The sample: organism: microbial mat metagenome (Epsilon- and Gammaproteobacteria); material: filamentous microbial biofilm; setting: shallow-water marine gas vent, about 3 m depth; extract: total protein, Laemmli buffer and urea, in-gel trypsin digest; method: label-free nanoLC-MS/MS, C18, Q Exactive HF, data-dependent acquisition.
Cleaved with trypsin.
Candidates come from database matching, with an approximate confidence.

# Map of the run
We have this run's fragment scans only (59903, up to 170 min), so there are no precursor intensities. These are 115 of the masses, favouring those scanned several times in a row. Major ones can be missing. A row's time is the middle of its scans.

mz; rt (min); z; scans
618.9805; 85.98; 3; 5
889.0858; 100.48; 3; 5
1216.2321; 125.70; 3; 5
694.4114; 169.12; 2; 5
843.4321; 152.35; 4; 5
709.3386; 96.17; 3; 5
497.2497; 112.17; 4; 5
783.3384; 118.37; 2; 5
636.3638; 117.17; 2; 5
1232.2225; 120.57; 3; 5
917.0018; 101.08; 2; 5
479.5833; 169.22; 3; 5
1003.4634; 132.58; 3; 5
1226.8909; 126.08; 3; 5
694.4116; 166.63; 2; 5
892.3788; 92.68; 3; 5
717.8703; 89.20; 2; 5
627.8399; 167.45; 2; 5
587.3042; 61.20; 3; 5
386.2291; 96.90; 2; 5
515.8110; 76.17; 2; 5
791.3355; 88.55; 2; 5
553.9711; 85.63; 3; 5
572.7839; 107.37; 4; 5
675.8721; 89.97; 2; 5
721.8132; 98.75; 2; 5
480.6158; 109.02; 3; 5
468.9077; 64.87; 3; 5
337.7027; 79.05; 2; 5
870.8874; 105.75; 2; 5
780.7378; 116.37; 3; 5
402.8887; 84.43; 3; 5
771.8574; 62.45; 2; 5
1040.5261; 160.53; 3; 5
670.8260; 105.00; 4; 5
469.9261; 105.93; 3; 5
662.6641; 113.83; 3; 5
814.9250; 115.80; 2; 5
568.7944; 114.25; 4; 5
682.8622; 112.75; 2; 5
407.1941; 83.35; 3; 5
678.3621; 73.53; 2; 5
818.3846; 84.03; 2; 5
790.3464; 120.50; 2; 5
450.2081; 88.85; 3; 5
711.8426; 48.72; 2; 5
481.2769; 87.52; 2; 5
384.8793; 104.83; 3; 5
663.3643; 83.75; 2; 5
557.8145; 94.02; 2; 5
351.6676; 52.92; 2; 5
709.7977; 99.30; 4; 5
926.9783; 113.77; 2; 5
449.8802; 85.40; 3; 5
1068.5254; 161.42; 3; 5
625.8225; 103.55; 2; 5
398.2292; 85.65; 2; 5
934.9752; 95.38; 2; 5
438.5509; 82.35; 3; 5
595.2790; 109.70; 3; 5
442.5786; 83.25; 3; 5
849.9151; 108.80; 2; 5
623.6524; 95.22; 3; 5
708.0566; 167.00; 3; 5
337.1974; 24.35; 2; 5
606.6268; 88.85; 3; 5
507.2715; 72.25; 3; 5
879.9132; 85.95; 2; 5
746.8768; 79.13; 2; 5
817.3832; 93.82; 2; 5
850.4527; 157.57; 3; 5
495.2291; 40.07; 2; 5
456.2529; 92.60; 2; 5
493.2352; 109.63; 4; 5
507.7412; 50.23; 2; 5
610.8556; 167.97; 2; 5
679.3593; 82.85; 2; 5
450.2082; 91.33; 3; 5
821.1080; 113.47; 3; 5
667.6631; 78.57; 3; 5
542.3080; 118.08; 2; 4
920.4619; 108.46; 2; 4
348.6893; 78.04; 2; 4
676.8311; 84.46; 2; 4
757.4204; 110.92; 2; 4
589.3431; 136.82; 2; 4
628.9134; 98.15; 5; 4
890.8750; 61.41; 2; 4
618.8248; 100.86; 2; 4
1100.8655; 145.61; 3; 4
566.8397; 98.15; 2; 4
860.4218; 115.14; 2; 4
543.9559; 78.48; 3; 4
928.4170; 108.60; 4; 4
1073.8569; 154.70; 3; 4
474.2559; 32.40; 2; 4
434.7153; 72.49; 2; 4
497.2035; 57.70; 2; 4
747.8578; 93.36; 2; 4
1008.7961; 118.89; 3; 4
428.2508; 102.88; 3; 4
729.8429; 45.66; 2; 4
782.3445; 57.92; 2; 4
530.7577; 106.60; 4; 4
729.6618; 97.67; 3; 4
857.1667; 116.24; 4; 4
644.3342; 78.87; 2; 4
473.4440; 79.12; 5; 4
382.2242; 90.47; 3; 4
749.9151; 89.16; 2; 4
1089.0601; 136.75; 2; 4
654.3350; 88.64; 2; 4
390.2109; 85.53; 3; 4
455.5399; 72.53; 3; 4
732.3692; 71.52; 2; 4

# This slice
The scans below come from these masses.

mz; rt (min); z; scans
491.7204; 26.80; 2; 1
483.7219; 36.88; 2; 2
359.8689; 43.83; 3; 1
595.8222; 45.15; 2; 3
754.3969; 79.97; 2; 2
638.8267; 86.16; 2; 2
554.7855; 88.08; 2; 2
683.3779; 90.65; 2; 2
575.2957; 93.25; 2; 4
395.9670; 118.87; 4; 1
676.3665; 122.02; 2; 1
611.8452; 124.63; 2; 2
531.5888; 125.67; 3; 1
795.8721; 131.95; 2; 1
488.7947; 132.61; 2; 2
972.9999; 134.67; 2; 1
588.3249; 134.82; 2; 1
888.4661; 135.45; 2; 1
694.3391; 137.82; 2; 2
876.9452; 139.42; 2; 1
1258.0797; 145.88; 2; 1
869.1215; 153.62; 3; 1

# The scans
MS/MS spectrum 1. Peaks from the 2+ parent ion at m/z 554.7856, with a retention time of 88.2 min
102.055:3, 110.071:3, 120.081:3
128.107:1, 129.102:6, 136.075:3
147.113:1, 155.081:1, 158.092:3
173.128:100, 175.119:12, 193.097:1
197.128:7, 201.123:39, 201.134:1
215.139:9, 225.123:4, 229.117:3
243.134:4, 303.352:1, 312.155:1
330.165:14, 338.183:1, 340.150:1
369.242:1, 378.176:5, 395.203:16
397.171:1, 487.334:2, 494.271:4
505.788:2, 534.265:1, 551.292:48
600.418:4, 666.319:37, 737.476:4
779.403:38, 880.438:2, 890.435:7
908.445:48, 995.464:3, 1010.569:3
Interpretation: SLEIN[+0.9840]GVGYR (prob. 0.99)
Annotation:
102.055: imm. E
136.075: imm. Y
158.092: y1-NH3
173.128: a2
175.119: y1
201.123: b2
215.139: LE-CO internal
225.123: LE-H2O internal
229.117: IN[+0.9840] internal
243.134: LE internal
312.155: b3-H2O
330.165: b3
338.183: y2
378.176: y3-NH3
395.203: y3
494.271: y4
534.265: y5-NH3
551.292: y5
666.319: y6
779.403: y7
890.435: y8-H2O
908.445: y8

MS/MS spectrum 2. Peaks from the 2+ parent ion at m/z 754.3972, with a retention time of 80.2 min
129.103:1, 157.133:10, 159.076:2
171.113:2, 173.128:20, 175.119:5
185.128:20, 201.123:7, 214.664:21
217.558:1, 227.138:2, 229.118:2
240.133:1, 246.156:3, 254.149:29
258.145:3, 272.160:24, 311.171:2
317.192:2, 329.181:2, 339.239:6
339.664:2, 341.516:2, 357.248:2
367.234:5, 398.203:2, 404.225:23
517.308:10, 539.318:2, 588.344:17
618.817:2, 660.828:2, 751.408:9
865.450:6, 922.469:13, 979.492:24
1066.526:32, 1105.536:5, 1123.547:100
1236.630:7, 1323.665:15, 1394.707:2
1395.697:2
Interpretation: IASIGSGGNYAISAAR (prob. 0.99)
Annotation:
157.133: a2
159.076: AS internal
171.113: IG internal
173.128: SI-CO internal
175.119: y1
185.128: b2
201.123: SI internal
240.133: SIG-H2O internal
246.156: y2
254.149: b3-H2O
258.145: SIG internal
272.160: b3
317.192: y3
329.181: ASIG internal
367.234: b4-H2O
404.225: y4
517.308: y5
588.344: y6
618.817: y13 2+
751.408: y7
865.450: y8
922.469: y9
979.492: y10
1066.526: y11
1105.536: y12-H2O
1123.547: y12
1236.630: y13
1323.665: y14
1394.707: y15

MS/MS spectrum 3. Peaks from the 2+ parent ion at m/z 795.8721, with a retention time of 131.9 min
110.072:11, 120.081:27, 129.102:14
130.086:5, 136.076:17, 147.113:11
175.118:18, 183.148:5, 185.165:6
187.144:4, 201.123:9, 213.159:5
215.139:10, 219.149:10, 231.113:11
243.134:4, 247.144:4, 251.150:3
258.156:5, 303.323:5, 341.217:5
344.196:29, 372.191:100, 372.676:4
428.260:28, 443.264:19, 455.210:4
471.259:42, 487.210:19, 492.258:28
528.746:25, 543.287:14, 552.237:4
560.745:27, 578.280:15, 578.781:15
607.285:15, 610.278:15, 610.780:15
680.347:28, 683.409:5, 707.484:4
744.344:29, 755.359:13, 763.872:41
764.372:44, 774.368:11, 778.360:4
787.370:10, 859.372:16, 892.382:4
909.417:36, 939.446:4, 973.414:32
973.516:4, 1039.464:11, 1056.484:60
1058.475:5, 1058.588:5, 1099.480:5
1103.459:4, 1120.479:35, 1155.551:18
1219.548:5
Interpretation: [-17.0265]-QFIVFNDHDGLM[+15.9949]R (prob. 0.99)
Annotation:
110.072: imm. H
120.081: imm. F
175.118: y1
185.165: IV-CO internal
213.159: IV internal
219.149: VF-CO internal
231.113: a2
247.144: VF internal
258.156: y2-CH4SO
344.196: a3
372.191: b3
372.676: y6 2+
428.260: y4-CH4SO
443.264: a4
455.210: y8-CH4SO 2+
471.259: b4
487.210: y8 2+
492.258: y4
528.746: y9-CH4SO 2+
543.287: y5-CH4SO
560.745: y9 2+
578.280: y10-CH4SO 2+
578.781: y10-CH4SO 2+ isotope
607.285: y5
610.278: y10 2+
610.780: y10 2+ isotope
680.347: y6-CH4SO
744.344: y6
763.872: precursor-CH4SO 2+
764.372: precursor-CH4SO 2+ isotope
859.372: y7
909.417: y8-CH4SO
973.414: y8
1056.484: y9-CH4SO
1099.480: b9
1103.459: y9-NH3
1120.479: y9
1155.551: y10-CH4SO
1219.548: y10

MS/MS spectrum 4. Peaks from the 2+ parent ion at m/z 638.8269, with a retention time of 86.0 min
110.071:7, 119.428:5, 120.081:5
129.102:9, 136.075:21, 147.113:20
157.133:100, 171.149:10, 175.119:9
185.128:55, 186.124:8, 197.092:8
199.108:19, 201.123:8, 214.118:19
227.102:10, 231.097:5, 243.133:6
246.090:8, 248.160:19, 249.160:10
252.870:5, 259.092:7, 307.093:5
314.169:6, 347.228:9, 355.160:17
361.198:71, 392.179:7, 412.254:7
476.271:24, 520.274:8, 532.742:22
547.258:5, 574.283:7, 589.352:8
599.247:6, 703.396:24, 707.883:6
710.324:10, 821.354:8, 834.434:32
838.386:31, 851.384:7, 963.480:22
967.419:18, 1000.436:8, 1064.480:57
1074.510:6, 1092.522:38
Interpretation: ALEEMNIEVTK (prob. 0.99)
Annotation:
129.102: y1-H2O
147.113: y1
157.133: a2
185.128: b2
201.123: VT internal
231.097: EE-CO internal
243.133: LE internal
246.090: MN internal
248.160: y2
259.092: EE internal
314.169: b3
347.228: y3
476.271: y4
589.352: y5
703.396: y6
834.434: y7
963.480: y8
1074.510: y9-H2O
1092.522: y9

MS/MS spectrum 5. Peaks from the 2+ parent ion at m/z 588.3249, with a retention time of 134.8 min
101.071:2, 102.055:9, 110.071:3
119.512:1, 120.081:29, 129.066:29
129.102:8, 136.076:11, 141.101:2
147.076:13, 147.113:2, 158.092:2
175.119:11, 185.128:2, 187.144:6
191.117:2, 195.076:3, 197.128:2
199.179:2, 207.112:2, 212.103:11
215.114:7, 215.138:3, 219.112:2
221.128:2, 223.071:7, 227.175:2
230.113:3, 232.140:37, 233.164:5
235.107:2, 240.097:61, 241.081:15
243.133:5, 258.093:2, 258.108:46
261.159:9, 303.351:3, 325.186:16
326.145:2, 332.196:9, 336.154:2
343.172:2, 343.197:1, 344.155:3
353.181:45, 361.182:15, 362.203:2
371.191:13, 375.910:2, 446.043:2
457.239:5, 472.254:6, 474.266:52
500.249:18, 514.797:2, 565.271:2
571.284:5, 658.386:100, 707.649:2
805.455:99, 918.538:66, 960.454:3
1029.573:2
Interpretation: EQLFAILEGR (prob. 0.99)
Annotation:
101.071: imm. Q
102.055: a1
120.081: imm. F
158.092: y1-NH3
175.119: y1
185.128: AI internal
191.117: FA-CO internal
199.179: IL-CO internal
215.114: y2-NH3
215.138: LE-CO internal
219.112: FA internal
227.175: IL internal
230.113: a2
232.140: y2
233.164: LF-CO internal
240.097: b2-H2O
241.081: b2-NH3
243.133: LE internal
258.108: b2
261.159: LF internal
332.196: LFA internal
343.172: y3-H2O
343.197: a3
344.155: y3-NH3
353.181: b3-H2O
361.182: y3
371.191: b3
457.239: y4-NH3
474.266: y4
500.249: b4-H2O
514.797: y9-H2O 2+
571.284: b5-H2O
658.386: y6
805.455: y7
918.538: y8
1029.573: y9-NH3

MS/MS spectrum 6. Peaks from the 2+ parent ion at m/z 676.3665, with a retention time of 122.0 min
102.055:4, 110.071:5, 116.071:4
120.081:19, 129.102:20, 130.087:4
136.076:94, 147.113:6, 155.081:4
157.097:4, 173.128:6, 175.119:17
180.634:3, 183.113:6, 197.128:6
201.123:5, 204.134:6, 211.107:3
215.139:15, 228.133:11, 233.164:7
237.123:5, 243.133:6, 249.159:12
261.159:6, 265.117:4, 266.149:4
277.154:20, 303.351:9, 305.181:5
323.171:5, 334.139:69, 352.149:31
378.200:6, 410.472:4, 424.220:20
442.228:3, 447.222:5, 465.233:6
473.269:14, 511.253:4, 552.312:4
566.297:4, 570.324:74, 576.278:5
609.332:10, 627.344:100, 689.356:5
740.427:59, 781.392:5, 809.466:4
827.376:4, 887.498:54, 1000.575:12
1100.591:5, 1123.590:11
Interpretation: STYLFLGPPATGK (prob. 0.99)
Annotation:
120.081: imm. F
129.102: y1-H2O
130.087: y1-NH3
136.076: imm. Y
147.113: y1
155.081: GP internal
204.134: y2
233.164: LF-CO internal
237.123: TY-CO internal
261.159: LF internal
265.117: TY internal
266.149: PPA internal
277.154: y6-NH3 2+
305.181: y3
323.171: GPPA internal
334.139: b3-H2O
352.149: b3
378.200: TYL internal
424.220: YLF internal
447.222: b4-H2O
465.233: b4
473.269: y5
552.312: y6-H2O
570.324: y6
609.332: y7-H2O
627.344: y7
740.427: y8
887.498: y9
1000.575: y10

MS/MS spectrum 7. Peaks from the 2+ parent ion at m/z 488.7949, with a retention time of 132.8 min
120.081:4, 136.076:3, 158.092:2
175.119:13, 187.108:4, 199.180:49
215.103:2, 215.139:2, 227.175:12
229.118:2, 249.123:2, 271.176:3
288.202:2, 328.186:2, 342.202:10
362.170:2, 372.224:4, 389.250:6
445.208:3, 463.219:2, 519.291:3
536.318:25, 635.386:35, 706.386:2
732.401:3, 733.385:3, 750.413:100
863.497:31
Interpretation: ILDVFTLR (prob. 0.99)
Annotation:
120.081: imm. F
158.092: y1-NH3
175.119: y1
187.108: DV-CO internal
199.180: a2
215.103: DV internal
215.139: TL internal
227.175: b2
229.118: LD internal
249.123: FT internal
271.176: y2-NH3
288.202: y2
328.186: LDV internal
342.202: b3
362.170: DVF internal
372.224: y3-NH3
389.250: y3
463.219: DVFT internal
519.291: y4-NH3
536.318: y4
635.386: y5
732.401: y6-H2O
733.385: y6-NH3
750.413: y6
863.497: y7

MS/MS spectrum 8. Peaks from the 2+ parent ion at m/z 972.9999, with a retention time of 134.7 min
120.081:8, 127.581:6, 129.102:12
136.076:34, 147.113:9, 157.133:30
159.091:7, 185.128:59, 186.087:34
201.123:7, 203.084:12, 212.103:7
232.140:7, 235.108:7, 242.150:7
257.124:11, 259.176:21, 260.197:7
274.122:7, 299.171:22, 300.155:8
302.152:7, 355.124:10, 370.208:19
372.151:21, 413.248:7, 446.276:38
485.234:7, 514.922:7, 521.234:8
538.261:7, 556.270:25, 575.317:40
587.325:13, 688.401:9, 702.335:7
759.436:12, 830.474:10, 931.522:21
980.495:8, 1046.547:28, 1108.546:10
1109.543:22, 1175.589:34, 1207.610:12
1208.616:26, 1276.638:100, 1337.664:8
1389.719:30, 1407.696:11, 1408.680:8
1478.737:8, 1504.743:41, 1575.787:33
Interpretation: ALGQADITEDTAAIEWIK (prob. 0.99)
Annotation:
129.102: y1-H2O
147.113: y1
157.133: a2
159.091: imm. W
185.128: b2
186.087: GQ internal
242.150: b3
257.124: GQA internal
260.197: y2
299.171: LGQ internal
300.155: ADI internal
370.208: b4
372.151: GQAD internal
446.276: y3
538.261: b6-H2O
556.270: b6
575.317: y4
688.401: y5
759.436: y6
830.474: y7
931.522: y8
1046.547: y9
1175.589: y10
1276.638: y11
1389.719: y12
1504.743: y13
1575.787: y14

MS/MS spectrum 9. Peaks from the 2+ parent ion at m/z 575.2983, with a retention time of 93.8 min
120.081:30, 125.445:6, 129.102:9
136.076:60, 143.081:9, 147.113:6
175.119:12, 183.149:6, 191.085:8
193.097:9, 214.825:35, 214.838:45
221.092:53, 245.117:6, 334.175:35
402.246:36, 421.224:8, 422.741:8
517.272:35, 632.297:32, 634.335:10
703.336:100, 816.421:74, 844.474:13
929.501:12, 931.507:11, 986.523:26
Interpretation: YGLLADDNLR (prob. 0.99)
Annotation:
136.076: imm. Y
175.119: y1
193.097: a2
221.092: b2
334.175: b3
402.246: y3
517.272: y4
632.297: y5
703.336: y6
816.421: y7
929.501: y8
986.523: y9

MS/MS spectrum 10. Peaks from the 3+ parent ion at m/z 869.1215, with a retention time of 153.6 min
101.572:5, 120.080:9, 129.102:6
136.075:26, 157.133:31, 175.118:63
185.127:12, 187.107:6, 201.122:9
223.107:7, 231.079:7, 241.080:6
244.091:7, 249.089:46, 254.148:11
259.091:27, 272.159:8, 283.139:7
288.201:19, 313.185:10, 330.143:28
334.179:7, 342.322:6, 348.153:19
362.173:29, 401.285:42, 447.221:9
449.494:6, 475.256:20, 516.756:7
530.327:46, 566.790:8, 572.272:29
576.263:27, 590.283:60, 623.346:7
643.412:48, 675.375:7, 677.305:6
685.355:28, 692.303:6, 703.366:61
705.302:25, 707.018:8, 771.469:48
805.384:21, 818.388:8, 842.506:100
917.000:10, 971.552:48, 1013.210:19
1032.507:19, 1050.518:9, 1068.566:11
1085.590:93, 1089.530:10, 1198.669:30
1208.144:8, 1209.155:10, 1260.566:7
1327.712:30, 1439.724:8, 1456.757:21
Interpretation: M[+15.9949]TLIDIPYSVEELNT[+27.9949]AQLELIR (prob. 0.90)
Annotation:
136.075: imm. Y
175.118: y1
187.107: SV internal
231.079: b2-H2O
241.080: EE-H2O internal
244.091: NT[+27.9949] internal
249.089: b2
259.091: EE internal
288.201: y2
313.185: AQL internal
330.143: PYS-H2O internal
334.179: a3
348.153: PYS internal
362.173: b3
401.285: y3
447.221: PYSV internal
475.256: b4
530.327: y4
572.272: b5-H2O
576.263: PYSVE internal
590.283: b5
643.412: y5
675.375: a6
685.355: b6-H2O
703.366: b6
705.302: PYSVEE internal
771.469: y6
842.506: y7
971.552: y8
1032.507: b9-H2O
1050.518: b9
1068.566: y9-NH3
1085.590: y9
1198.669: y10
1327.712: y11
1439.724: y12-NH3
1456.757: y12

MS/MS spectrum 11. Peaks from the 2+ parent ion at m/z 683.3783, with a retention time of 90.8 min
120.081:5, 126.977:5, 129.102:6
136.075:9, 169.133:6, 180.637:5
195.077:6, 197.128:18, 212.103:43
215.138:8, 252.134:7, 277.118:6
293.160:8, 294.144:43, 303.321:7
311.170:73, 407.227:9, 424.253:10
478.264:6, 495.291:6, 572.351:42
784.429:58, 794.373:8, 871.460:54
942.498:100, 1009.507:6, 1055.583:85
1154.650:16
Interpretation: NPVIASPDIGGVAR (prob. 0.90)
Annotation:
169.133: PV-CO internal
195.077: b2-NH3
197.128: PV internal
212.103: b2
293.160: b3-H2O
294.144: b3-NH3
311.170: b3
407.227: b4-NH3
424.253: b4
478.264: b5-NH3
495.291: b5
572.351: y6
784.429: y8
871.460: y9
942.498: y10
1055.583: y11
1154.650: y12

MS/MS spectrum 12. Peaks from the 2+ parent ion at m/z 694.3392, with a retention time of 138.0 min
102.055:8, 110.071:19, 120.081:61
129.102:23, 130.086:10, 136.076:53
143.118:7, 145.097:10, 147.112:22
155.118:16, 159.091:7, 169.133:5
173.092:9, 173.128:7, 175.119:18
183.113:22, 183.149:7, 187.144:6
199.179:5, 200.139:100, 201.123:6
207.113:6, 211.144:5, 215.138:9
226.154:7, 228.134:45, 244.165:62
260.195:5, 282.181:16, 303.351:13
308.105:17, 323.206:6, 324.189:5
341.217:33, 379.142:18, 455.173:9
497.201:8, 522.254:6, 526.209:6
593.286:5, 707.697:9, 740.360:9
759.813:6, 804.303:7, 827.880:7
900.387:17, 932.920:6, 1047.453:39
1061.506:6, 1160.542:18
Interpretation: NLLFC[+57.0215]FAYDPK (prob. 0.99)
Annotation:
120.081: imm. F
129.102: y1-H2O
130.086: y1-NH3
136.076: imm. Y
147.112: y1
200.139: a2
226.154: y2-H2O
228.134: b2
244.165: y2
308.105: FC[+57.0215] internal
323.206: b3-H2O
324.189: b3-NH3
341.217: b3
379.142: C[+57.0215]FA internal
455.173: FC[+57.0215]F internal
497.201: FAYD internal
522.254: y4
526.209: FC[+57.0215]FA internal
593.286: y5
740.360: y6
900.387: y7
1047.453: y8
1160.542: y9

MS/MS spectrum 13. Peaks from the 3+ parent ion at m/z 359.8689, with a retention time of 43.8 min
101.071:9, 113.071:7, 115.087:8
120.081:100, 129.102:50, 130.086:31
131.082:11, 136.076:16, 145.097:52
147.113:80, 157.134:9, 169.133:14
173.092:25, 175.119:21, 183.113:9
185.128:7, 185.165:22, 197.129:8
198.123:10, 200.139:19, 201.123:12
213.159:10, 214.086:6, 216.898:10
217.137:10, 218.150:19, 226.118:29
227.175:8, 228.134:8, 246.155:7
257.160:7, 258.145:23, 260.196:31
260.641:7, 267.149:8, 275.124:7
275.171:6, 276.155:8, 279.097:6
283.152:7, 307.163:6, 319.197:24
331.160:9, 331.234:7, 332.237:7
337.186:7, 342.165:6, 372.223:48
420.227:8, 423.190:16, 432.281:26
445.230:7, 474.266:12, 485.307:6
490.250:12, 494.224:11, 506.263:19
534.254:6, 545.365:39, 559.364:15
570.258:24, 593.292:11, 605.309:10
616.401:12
Interpretation: no peptide assigned

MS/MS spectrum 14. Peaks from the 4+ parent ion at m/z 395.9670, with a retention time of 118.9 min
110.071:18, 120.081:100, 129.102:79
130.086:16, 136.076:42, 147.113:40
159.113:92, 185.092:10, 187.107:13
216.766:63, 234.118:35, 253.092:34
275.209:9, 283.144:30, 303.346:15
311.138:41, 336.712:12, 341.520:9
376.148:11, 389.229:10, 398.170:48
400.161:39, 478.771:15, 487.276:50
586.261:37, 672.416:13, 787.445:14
Interpretation: FYSPLSVDHFLKK (prob. 0.99)
Annotation:
110.071: imm. H
120.081: imm. F
129.102: y1-H2O
130.086: y1-NH3
136.076: imm. Y
147.113: y1
159.113: SV-CO internal
185.092: SP internal
187.107: SV internal
253.092: DH internal
275.209: y2
283.144: a2
311.138: b2
336.712: y5 2+
398.170: b3
400.161: DHF internal
487.276: y8 2+
672.416: y5
787.445: y6

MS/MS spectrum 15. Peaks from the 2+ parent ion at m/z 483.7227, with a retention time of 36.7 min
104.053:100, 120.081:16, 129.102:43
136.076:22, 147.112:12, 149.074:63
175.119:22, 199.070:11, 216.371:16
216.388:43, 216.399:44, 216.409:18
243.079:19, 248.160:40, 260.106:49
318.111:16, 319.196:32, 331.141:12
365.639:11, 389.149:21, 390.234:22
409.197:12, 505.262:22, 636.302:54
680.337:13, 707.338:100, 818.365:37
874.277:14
Interpretation: MQAMDAATK (prob. 0.99)
Annotation:
104.053: imm. M
129.102: y1-H2O
147.112: y1
243.079: b2-NH3
248.160: y2
260.106: b2
318.111: AMD internal
319.196: y3
331.141: b3
389.149: AMDA internal
390.234: y4
409.197: y8-H2O 2+
505.262: y5
636.302: y6
707.338: y7
818.365: y8-NH3

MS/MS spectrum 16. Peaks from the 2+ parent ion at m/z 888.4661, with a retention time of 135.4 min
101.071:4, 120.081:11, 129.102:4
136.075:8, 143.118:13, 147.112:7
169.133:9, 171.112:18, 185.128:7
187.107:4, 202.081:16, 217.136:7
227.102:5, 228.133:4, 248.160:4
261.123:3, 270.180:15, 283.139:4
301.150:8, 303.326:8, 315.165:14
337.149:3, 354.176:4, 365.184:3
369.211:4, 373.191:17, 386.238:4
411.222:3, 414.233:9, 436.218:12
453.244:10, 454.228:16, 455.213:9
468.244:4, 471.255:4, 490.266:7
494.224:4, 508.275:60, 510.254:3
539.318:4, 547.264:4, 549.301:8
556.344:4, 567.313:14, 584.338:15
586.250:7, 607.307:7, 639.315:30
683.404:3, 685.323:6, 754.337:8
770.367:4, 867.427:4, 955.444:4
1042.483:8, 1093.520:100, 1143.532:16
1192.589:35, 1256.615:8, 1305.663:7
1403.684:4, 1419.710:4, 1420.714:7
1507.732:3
Interpretation: GIVSNIVPEIDMPYTK (prob. 0.99)
Annotation:
129.102: y1-H2O
136.075: imm. Y
143.118: a2
147.112: y1
171.112: b2
187.107: VS internal
202.081: SN internal
227.102: PE internal
228.133: NI internal
248.160: y2
261.123: PY internal
270.180: b3
283.139: VSN-H2O internal
301.150: VSN internal
315.165: SNI internal
411.222: y3
414.233: IVSN internal
453.244: b5-H2O
454.228: b5-NH3
455.213: PEID internal
471.255: b5
490.266: y4-H2O
508.275: y4
547.264: y9 2+
556.344: a6
567.313: b6-NH3
584.338: b6
586.250: PEIDM internal
639.315: y5
683.404: b7
754.337: y6
867.427: y7
1093.520: y9
1192.589: y10
1305.663: y11
1419.710: y12
1420.714: y12 isotope
Probable co-eluting peptide: LMQFLTSNAYIESMK, charge 2, m/z 888.44; its peaks: y3 365.184, b3 373.191, y4 494.224, y5 607.307, y9 1042.483, y10 1143.532, y11 1256.615, y12 1403.684

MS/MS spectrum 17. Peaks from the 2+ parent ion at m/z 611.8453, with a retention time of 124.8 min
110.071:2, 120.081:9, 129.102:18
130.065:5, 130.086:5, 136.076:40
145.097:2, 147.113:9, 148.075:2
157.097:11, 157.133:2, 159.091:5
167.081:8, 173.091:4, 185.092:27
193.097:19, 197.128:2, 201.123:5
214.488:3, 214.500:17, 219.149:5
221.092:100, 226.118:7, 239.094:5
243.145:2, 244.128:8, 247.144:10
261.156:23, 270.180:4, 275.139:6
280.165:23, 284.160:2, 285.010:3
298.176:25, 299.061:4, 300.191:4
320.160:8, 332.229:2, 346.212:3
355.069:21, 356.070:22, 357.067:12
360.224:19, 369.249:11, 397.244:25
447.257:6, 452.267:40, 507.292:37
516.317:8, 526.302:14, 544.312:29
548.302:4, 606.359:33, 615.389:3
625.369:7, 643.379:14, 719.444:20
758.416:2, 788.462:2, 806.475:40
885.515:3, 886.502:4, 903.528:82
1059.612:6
Interpretation: YGVPSLVFVNK (prob. 0.50); alternatively YGVPSIVFVNK (prob. 0.50)
These differ only by I and L, which have the same mass.
Annotation, assuming the first:
120.081: imm. F
129.102: y1-H2O
130.086: y1-NH3
136.076: imm. Y
147.113: y1
157.097: GV internal
167.081: PS-H2O internal
185.092: PS internal
193.097: a2
197.128: VP internal
201.123: SL internal
219.149: VF-CO internal
221.092: b2
243.145: y2-H2O
244.128: y2-NH3
247.144: VF internal
261.156: y2
280.165: PSL-H2O internal
284.160: VPS internal
298.176: PSL internal
300.191: SLV internal
320.160: b3
346.212: VFV internal
360.224: y3
397.244: VPSL internal
447.257: SLVF internal
452.267: y8 2+
507.292: y4
544.312: PSLVF internal
606.359: y5
643.379: PSLVFV internal
719.444: y6
788.462: y7-H2O
806.475: y7
885.515: y8-H2O
886.502: y8-NH3
903.528: y8
1059.612: y10

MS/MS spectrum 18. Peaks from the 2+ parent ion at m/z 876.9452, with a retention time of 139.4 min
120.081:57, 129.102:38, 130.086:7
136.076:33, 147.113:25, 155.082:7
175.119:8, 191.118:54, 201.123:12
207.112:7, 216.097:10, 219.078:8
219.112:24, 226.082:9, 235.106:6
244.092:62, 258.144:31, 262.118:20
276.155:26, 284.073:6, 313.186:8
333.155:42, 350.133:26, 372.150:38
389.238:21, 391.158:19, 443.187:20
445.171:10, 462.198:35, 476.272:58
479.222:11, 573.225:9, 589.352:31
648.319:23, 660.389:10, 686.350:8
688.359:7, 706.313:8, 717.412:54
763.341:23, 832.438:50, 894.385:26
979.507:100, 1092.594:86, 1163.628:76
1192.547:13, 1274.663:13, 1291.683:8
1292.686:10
Interpretation: AFNEQALFDGALSLEK (prob. 0.99)
Annotation:
120.081: imm. F
129.102: y1-H2O
130.086: y1-NH3
147.113: y1
191.118: a2
201.123: LS internal
216.097: NE-CO internal
219.112: b2
226.082: NE-H2O internal
244.092: NE internal
258.144: y2-H2O
262.118: FN internal
276.155: y2
313.186: QAL internal
333.155: b3
372.150: NEQ internal
389.238: y3
391.158: FNE internal
443.187: NEQA internal
445.171: b4-NH3
462.198: b4
476.272: y4
573.225: b5-NH3
589.352: y5
660.389: y6
717.412: y7
832.438: y8
979.507: y9
1092.594: y10
1163.628: y11
1274.663: y12-NH3
1291.683: y12
1292.686: y12 isotope

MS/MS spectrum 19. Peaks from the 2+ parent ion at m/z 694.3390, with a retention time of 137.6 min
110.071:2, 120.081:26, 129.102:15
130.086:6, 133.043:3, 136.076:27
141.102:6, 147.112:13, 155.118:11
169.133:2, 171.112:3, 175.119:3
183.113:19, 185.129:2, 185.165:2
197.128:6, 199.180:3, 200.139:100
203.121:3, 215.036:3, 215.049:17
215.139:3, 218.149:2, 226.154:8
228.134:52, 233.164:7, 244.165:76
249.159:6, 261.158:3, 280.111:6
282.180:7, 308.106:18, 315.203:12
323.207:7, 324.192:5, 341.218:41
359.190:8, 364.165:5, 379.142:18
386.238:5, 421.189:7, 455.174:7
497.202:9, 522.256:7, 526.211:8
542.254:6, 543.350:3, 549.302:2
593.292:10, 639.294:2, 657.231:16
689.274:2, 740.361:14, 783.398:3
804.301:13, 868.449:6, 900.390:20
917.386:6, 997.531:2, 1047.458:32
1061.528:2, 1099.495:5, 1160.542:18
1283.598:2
Same precursor as scan 12 and at about the same time. The peaks in common include that scan's y1, y2, y4, y5, y6, y7, y8 and y9.
Interpretation: NLLFC[+57.0215]FAYDPK (prob. 0.99)
Annotation:
120.081: imm. F
129.102: y1-H2O
130.086: y1-NH3
133.043: imm. C(cam)
136.076: imm. Y
147.112: y1
200.139: a2
226.154: y2-H2O
228.134: b2
233.164: LF-CO internal
244.165: y2
261.158: LF internal
280.111: FC[+57.0215]-CO internal
308.106: FC[+57.0215] internal
323.207: b3-H2O
324.192: b3-NH3
341.218: b3
359.190: y3
379.142: C[+57.0215]FA internal
421.189: LFC[+57.0215] internal
455.174: FC[+57.0215]F internal
497.202: FAYD internal
522.256: y4
526.211: FC[+57.0215]FA internal
593.292: y5
740.361: y6
900.390: y7
1047.458: y8
1160.542: y9

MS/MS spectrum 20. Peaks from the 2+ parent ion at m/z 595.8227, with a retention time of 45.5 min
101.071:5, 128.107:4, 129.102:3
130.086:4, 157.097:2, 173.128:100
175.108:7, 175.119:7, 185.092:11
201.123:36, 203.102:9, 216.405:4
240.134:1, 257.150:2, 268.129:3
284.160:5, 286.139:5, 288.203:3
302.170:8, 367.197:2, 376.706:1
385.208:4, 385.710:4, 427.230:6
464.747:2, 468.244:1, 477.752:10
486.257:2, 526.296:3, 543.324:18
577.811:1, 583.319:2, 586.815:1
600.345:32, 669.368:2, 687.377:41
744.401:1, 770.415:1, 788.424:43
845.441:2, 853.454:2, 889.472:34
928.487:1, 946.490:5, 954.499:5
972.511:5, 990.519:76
Interpretation: TVTTTSGPGTLR (prob. 0.99)
Annotation:
173.128: a2
175.108: TT-CO internal
175.119: y1
185.092: TT-H2O internal
201.123: b2
203.102: TT internal
284.160: b3-H2O
288.203: y2
302.170: b3
385.208: b4-H2O
385.710: y8-H2O 2+
486.257: b5-H2O
526.296: y5-NH3
543.324: y5
583.319: y6-NH3
586.815: precursor-H2O 2+
600.345: y6
669.368: y7-H2O
687.377: y7
770.415: y8-H2O
788.424: y8
889.472: y9
972.511: y10-H2O
990.519: y10

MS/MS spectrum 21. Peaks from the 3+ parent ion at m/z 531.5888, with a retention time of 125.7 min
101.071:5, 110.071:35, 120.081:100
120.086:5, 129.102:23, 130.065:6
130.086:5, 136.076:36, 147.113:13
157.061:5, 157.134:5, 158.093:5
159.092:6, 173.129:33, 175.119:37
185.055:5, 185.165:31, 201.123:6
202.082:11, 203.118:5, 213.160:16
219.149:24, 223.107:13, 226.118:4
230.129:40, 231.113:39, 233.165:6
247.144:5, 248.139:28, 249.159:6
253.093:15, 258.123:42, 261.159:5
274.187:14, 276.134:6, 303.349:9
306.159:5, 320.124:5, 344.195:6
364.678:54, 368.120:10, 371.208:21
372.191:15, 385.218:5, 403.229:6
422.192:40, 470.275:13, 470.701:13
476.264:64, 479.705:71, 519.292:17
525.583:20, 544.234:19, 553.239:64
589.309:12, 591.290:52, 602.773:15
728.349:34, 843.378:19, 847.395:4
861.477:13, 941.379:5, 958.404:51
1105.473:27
Interpretation: QFIVFN[+0.9840]DHDGLMR (prob. 0.99)
Annotation:
101.071: a1
110.071: imm. H
120.081: imm. F
158.093: y1-NH3
175.119: y1
185.165: IV-CO internal
213.160: IV internal
219.149: VF-CO internal
233.165: FI-CO internal
247.144: VF internal
248.139: a2
253.093: DH internal
258.123: b2-H2O
261.159: FI internal
276.134: b2
306.159: y2
364.678: y6 2+
368.120: N[+0.9840]DH internal
371.208: b3-H2O
372.191: b3-NH3
422.192: y7 2+
470.275: b4-H2O
470.701: y8-H2O 2+
476.264: y4
479.705: y8 2+
525.583: precursor-H2O 3+
544.234: y9-H2O 2+
553.239: y9 2+
591.290: y5
602.773: y10 2+
728.349: y6
843.378: y7
847.395: b7-H2O
941.379: y8-NH3
958.404: y8
1105.473: y9

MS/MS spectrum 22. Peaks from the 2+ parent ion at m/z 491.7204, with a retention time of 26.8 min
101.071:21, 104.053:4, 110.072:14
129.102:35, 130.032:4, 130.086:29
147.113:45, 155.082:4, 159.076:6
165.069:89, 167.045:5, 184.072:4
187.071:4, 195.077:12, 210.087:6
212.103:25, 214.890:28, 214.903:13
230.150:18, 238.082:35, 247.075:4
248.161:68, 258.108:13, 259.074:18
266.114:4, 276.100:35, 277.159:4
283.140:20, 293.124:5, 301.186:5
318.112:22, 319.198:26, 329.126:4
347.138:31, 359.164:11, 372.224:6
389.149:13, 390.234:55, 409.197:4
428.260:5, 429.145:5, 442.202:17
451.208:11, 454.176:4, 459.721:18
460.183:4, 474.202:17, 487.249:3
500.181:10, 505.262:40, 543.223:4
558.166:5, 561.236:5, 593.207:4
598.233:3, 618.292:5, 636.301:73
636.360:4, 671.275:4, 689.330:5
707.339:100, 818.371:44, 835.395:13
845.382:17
Relative to scan 15, this peptide measures about 16.00 Da heavier. Shared peaks include that scan's y1, y2, y3, y4, y5, y6 and y7. Moved by the same mass: scan 15's b2 to 276.100, b3 to 347.138.
Interpretation: M[+15.9949]QAMDAATK (prob. 0.99)
Annotation:
101.071: imm. Q
104.053: imm. M
129.102: y1-H2O
130.086: y1-NH3
147.113: y1
159.076: DA-CO internal
187.071: DA internal
212.103: b2-CH4SO
230.150: y2-H2O
247.075: MD internal
248.161: y2
258.108: DAA internal
259.074: b2-NH3
276.100: b2
283.140: b3-CH4SO
301.186: y3-H2O
318.112: AMD internal
319.198: y3
329.126: b3-H2O
347.138: b3
372.224: y4-H2O
389.149: AMDA internal
390.234: y4
409.197: y8-H2O 2+
459.721: precursor-CH4SO 2+
487.249: y5-H2O
505.262: y5
593.207: b5
618.292: y6-H2O
636.301: y6
689.330: y7-H2O
707.339: y7
818.371: y8-NH3
835.395: y8

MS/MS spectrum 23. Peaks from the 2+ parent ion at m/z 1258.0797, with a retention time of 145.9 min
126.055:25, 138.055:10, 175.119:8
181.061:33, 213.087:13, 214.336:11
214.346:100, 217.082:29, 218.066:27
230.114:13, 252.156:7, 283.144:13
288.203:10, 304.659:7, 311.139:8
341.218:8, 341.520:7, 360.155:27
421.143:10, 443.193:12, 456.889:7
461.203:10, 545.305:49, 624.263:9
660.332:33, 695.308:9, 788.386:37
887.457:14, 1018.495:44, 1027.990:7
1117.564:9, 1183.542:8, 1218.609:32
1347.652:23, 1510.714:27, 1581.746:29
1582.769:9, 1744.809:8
Interpretation: YFPDFTYAYETVMVQN[+0.9840]GAELR (prob. 0.98)
Annotation:
175.119: y1
213.087: PD internal
283.144: a2
288.203: y2
311.139: b2
360.155: FPD internal
461.203: PDFT internal
545.305: y5
624.263: PDFTY internal
660.332: y6
788.386: y7
887.457: y8
1018.495: y9
1117.564: y10
1218.609: y11
1347.652: y12
1510.714: y13
1581.746: y14
1744.809: y15

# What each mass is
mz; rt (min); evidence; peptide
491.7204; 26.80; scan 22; M[+15.9949]QAMDAATK
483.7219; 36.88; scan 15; MQAMDAATK
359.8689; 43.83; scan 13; not assigned
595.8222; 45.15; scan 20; TVTTTSGPGTLR
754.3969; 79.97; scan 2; IASIGSGGNYAISAAR
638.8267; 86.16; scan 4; ALEEMNIEVTK
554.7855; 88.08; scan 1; SLEIN[+0.9840]GVGYR
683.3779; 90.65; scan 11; NPVIASPDIGGVAR
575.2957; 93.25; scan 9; YGLLADDNLR
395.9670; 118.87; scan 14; FYSPLSVDHFLKK
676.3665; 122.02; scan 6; STYLFLGPPATGK
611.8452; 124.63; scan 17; YGVPSLVFVNK (I or L uncertain)
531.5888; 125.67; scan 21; QFIVFN[+0.9840]DHDGLMR
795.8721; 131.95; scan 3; [-17.0265]-QFIVFNDHDGLM[+15.9949]R
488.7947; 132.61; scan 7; ILDVFTLR
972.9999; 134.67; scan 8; ALGQADITEDTAAIEWIK
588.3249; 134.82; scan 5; EQLFAILEGR
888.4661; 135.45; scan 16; GIVSNIVPEIDMPYTK
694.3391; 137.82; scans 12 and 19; NLLFC[+57.0215]FAYDPK
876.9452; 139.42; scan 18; AFNEQALFDGALSLEK
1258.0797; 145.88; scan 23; YFPDFTYAYETVMVQN[+0.9840]GAELR
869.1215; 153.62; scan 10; M[+15.9949]TLIDIPYSVEELNT[+27.9949]AQLELIR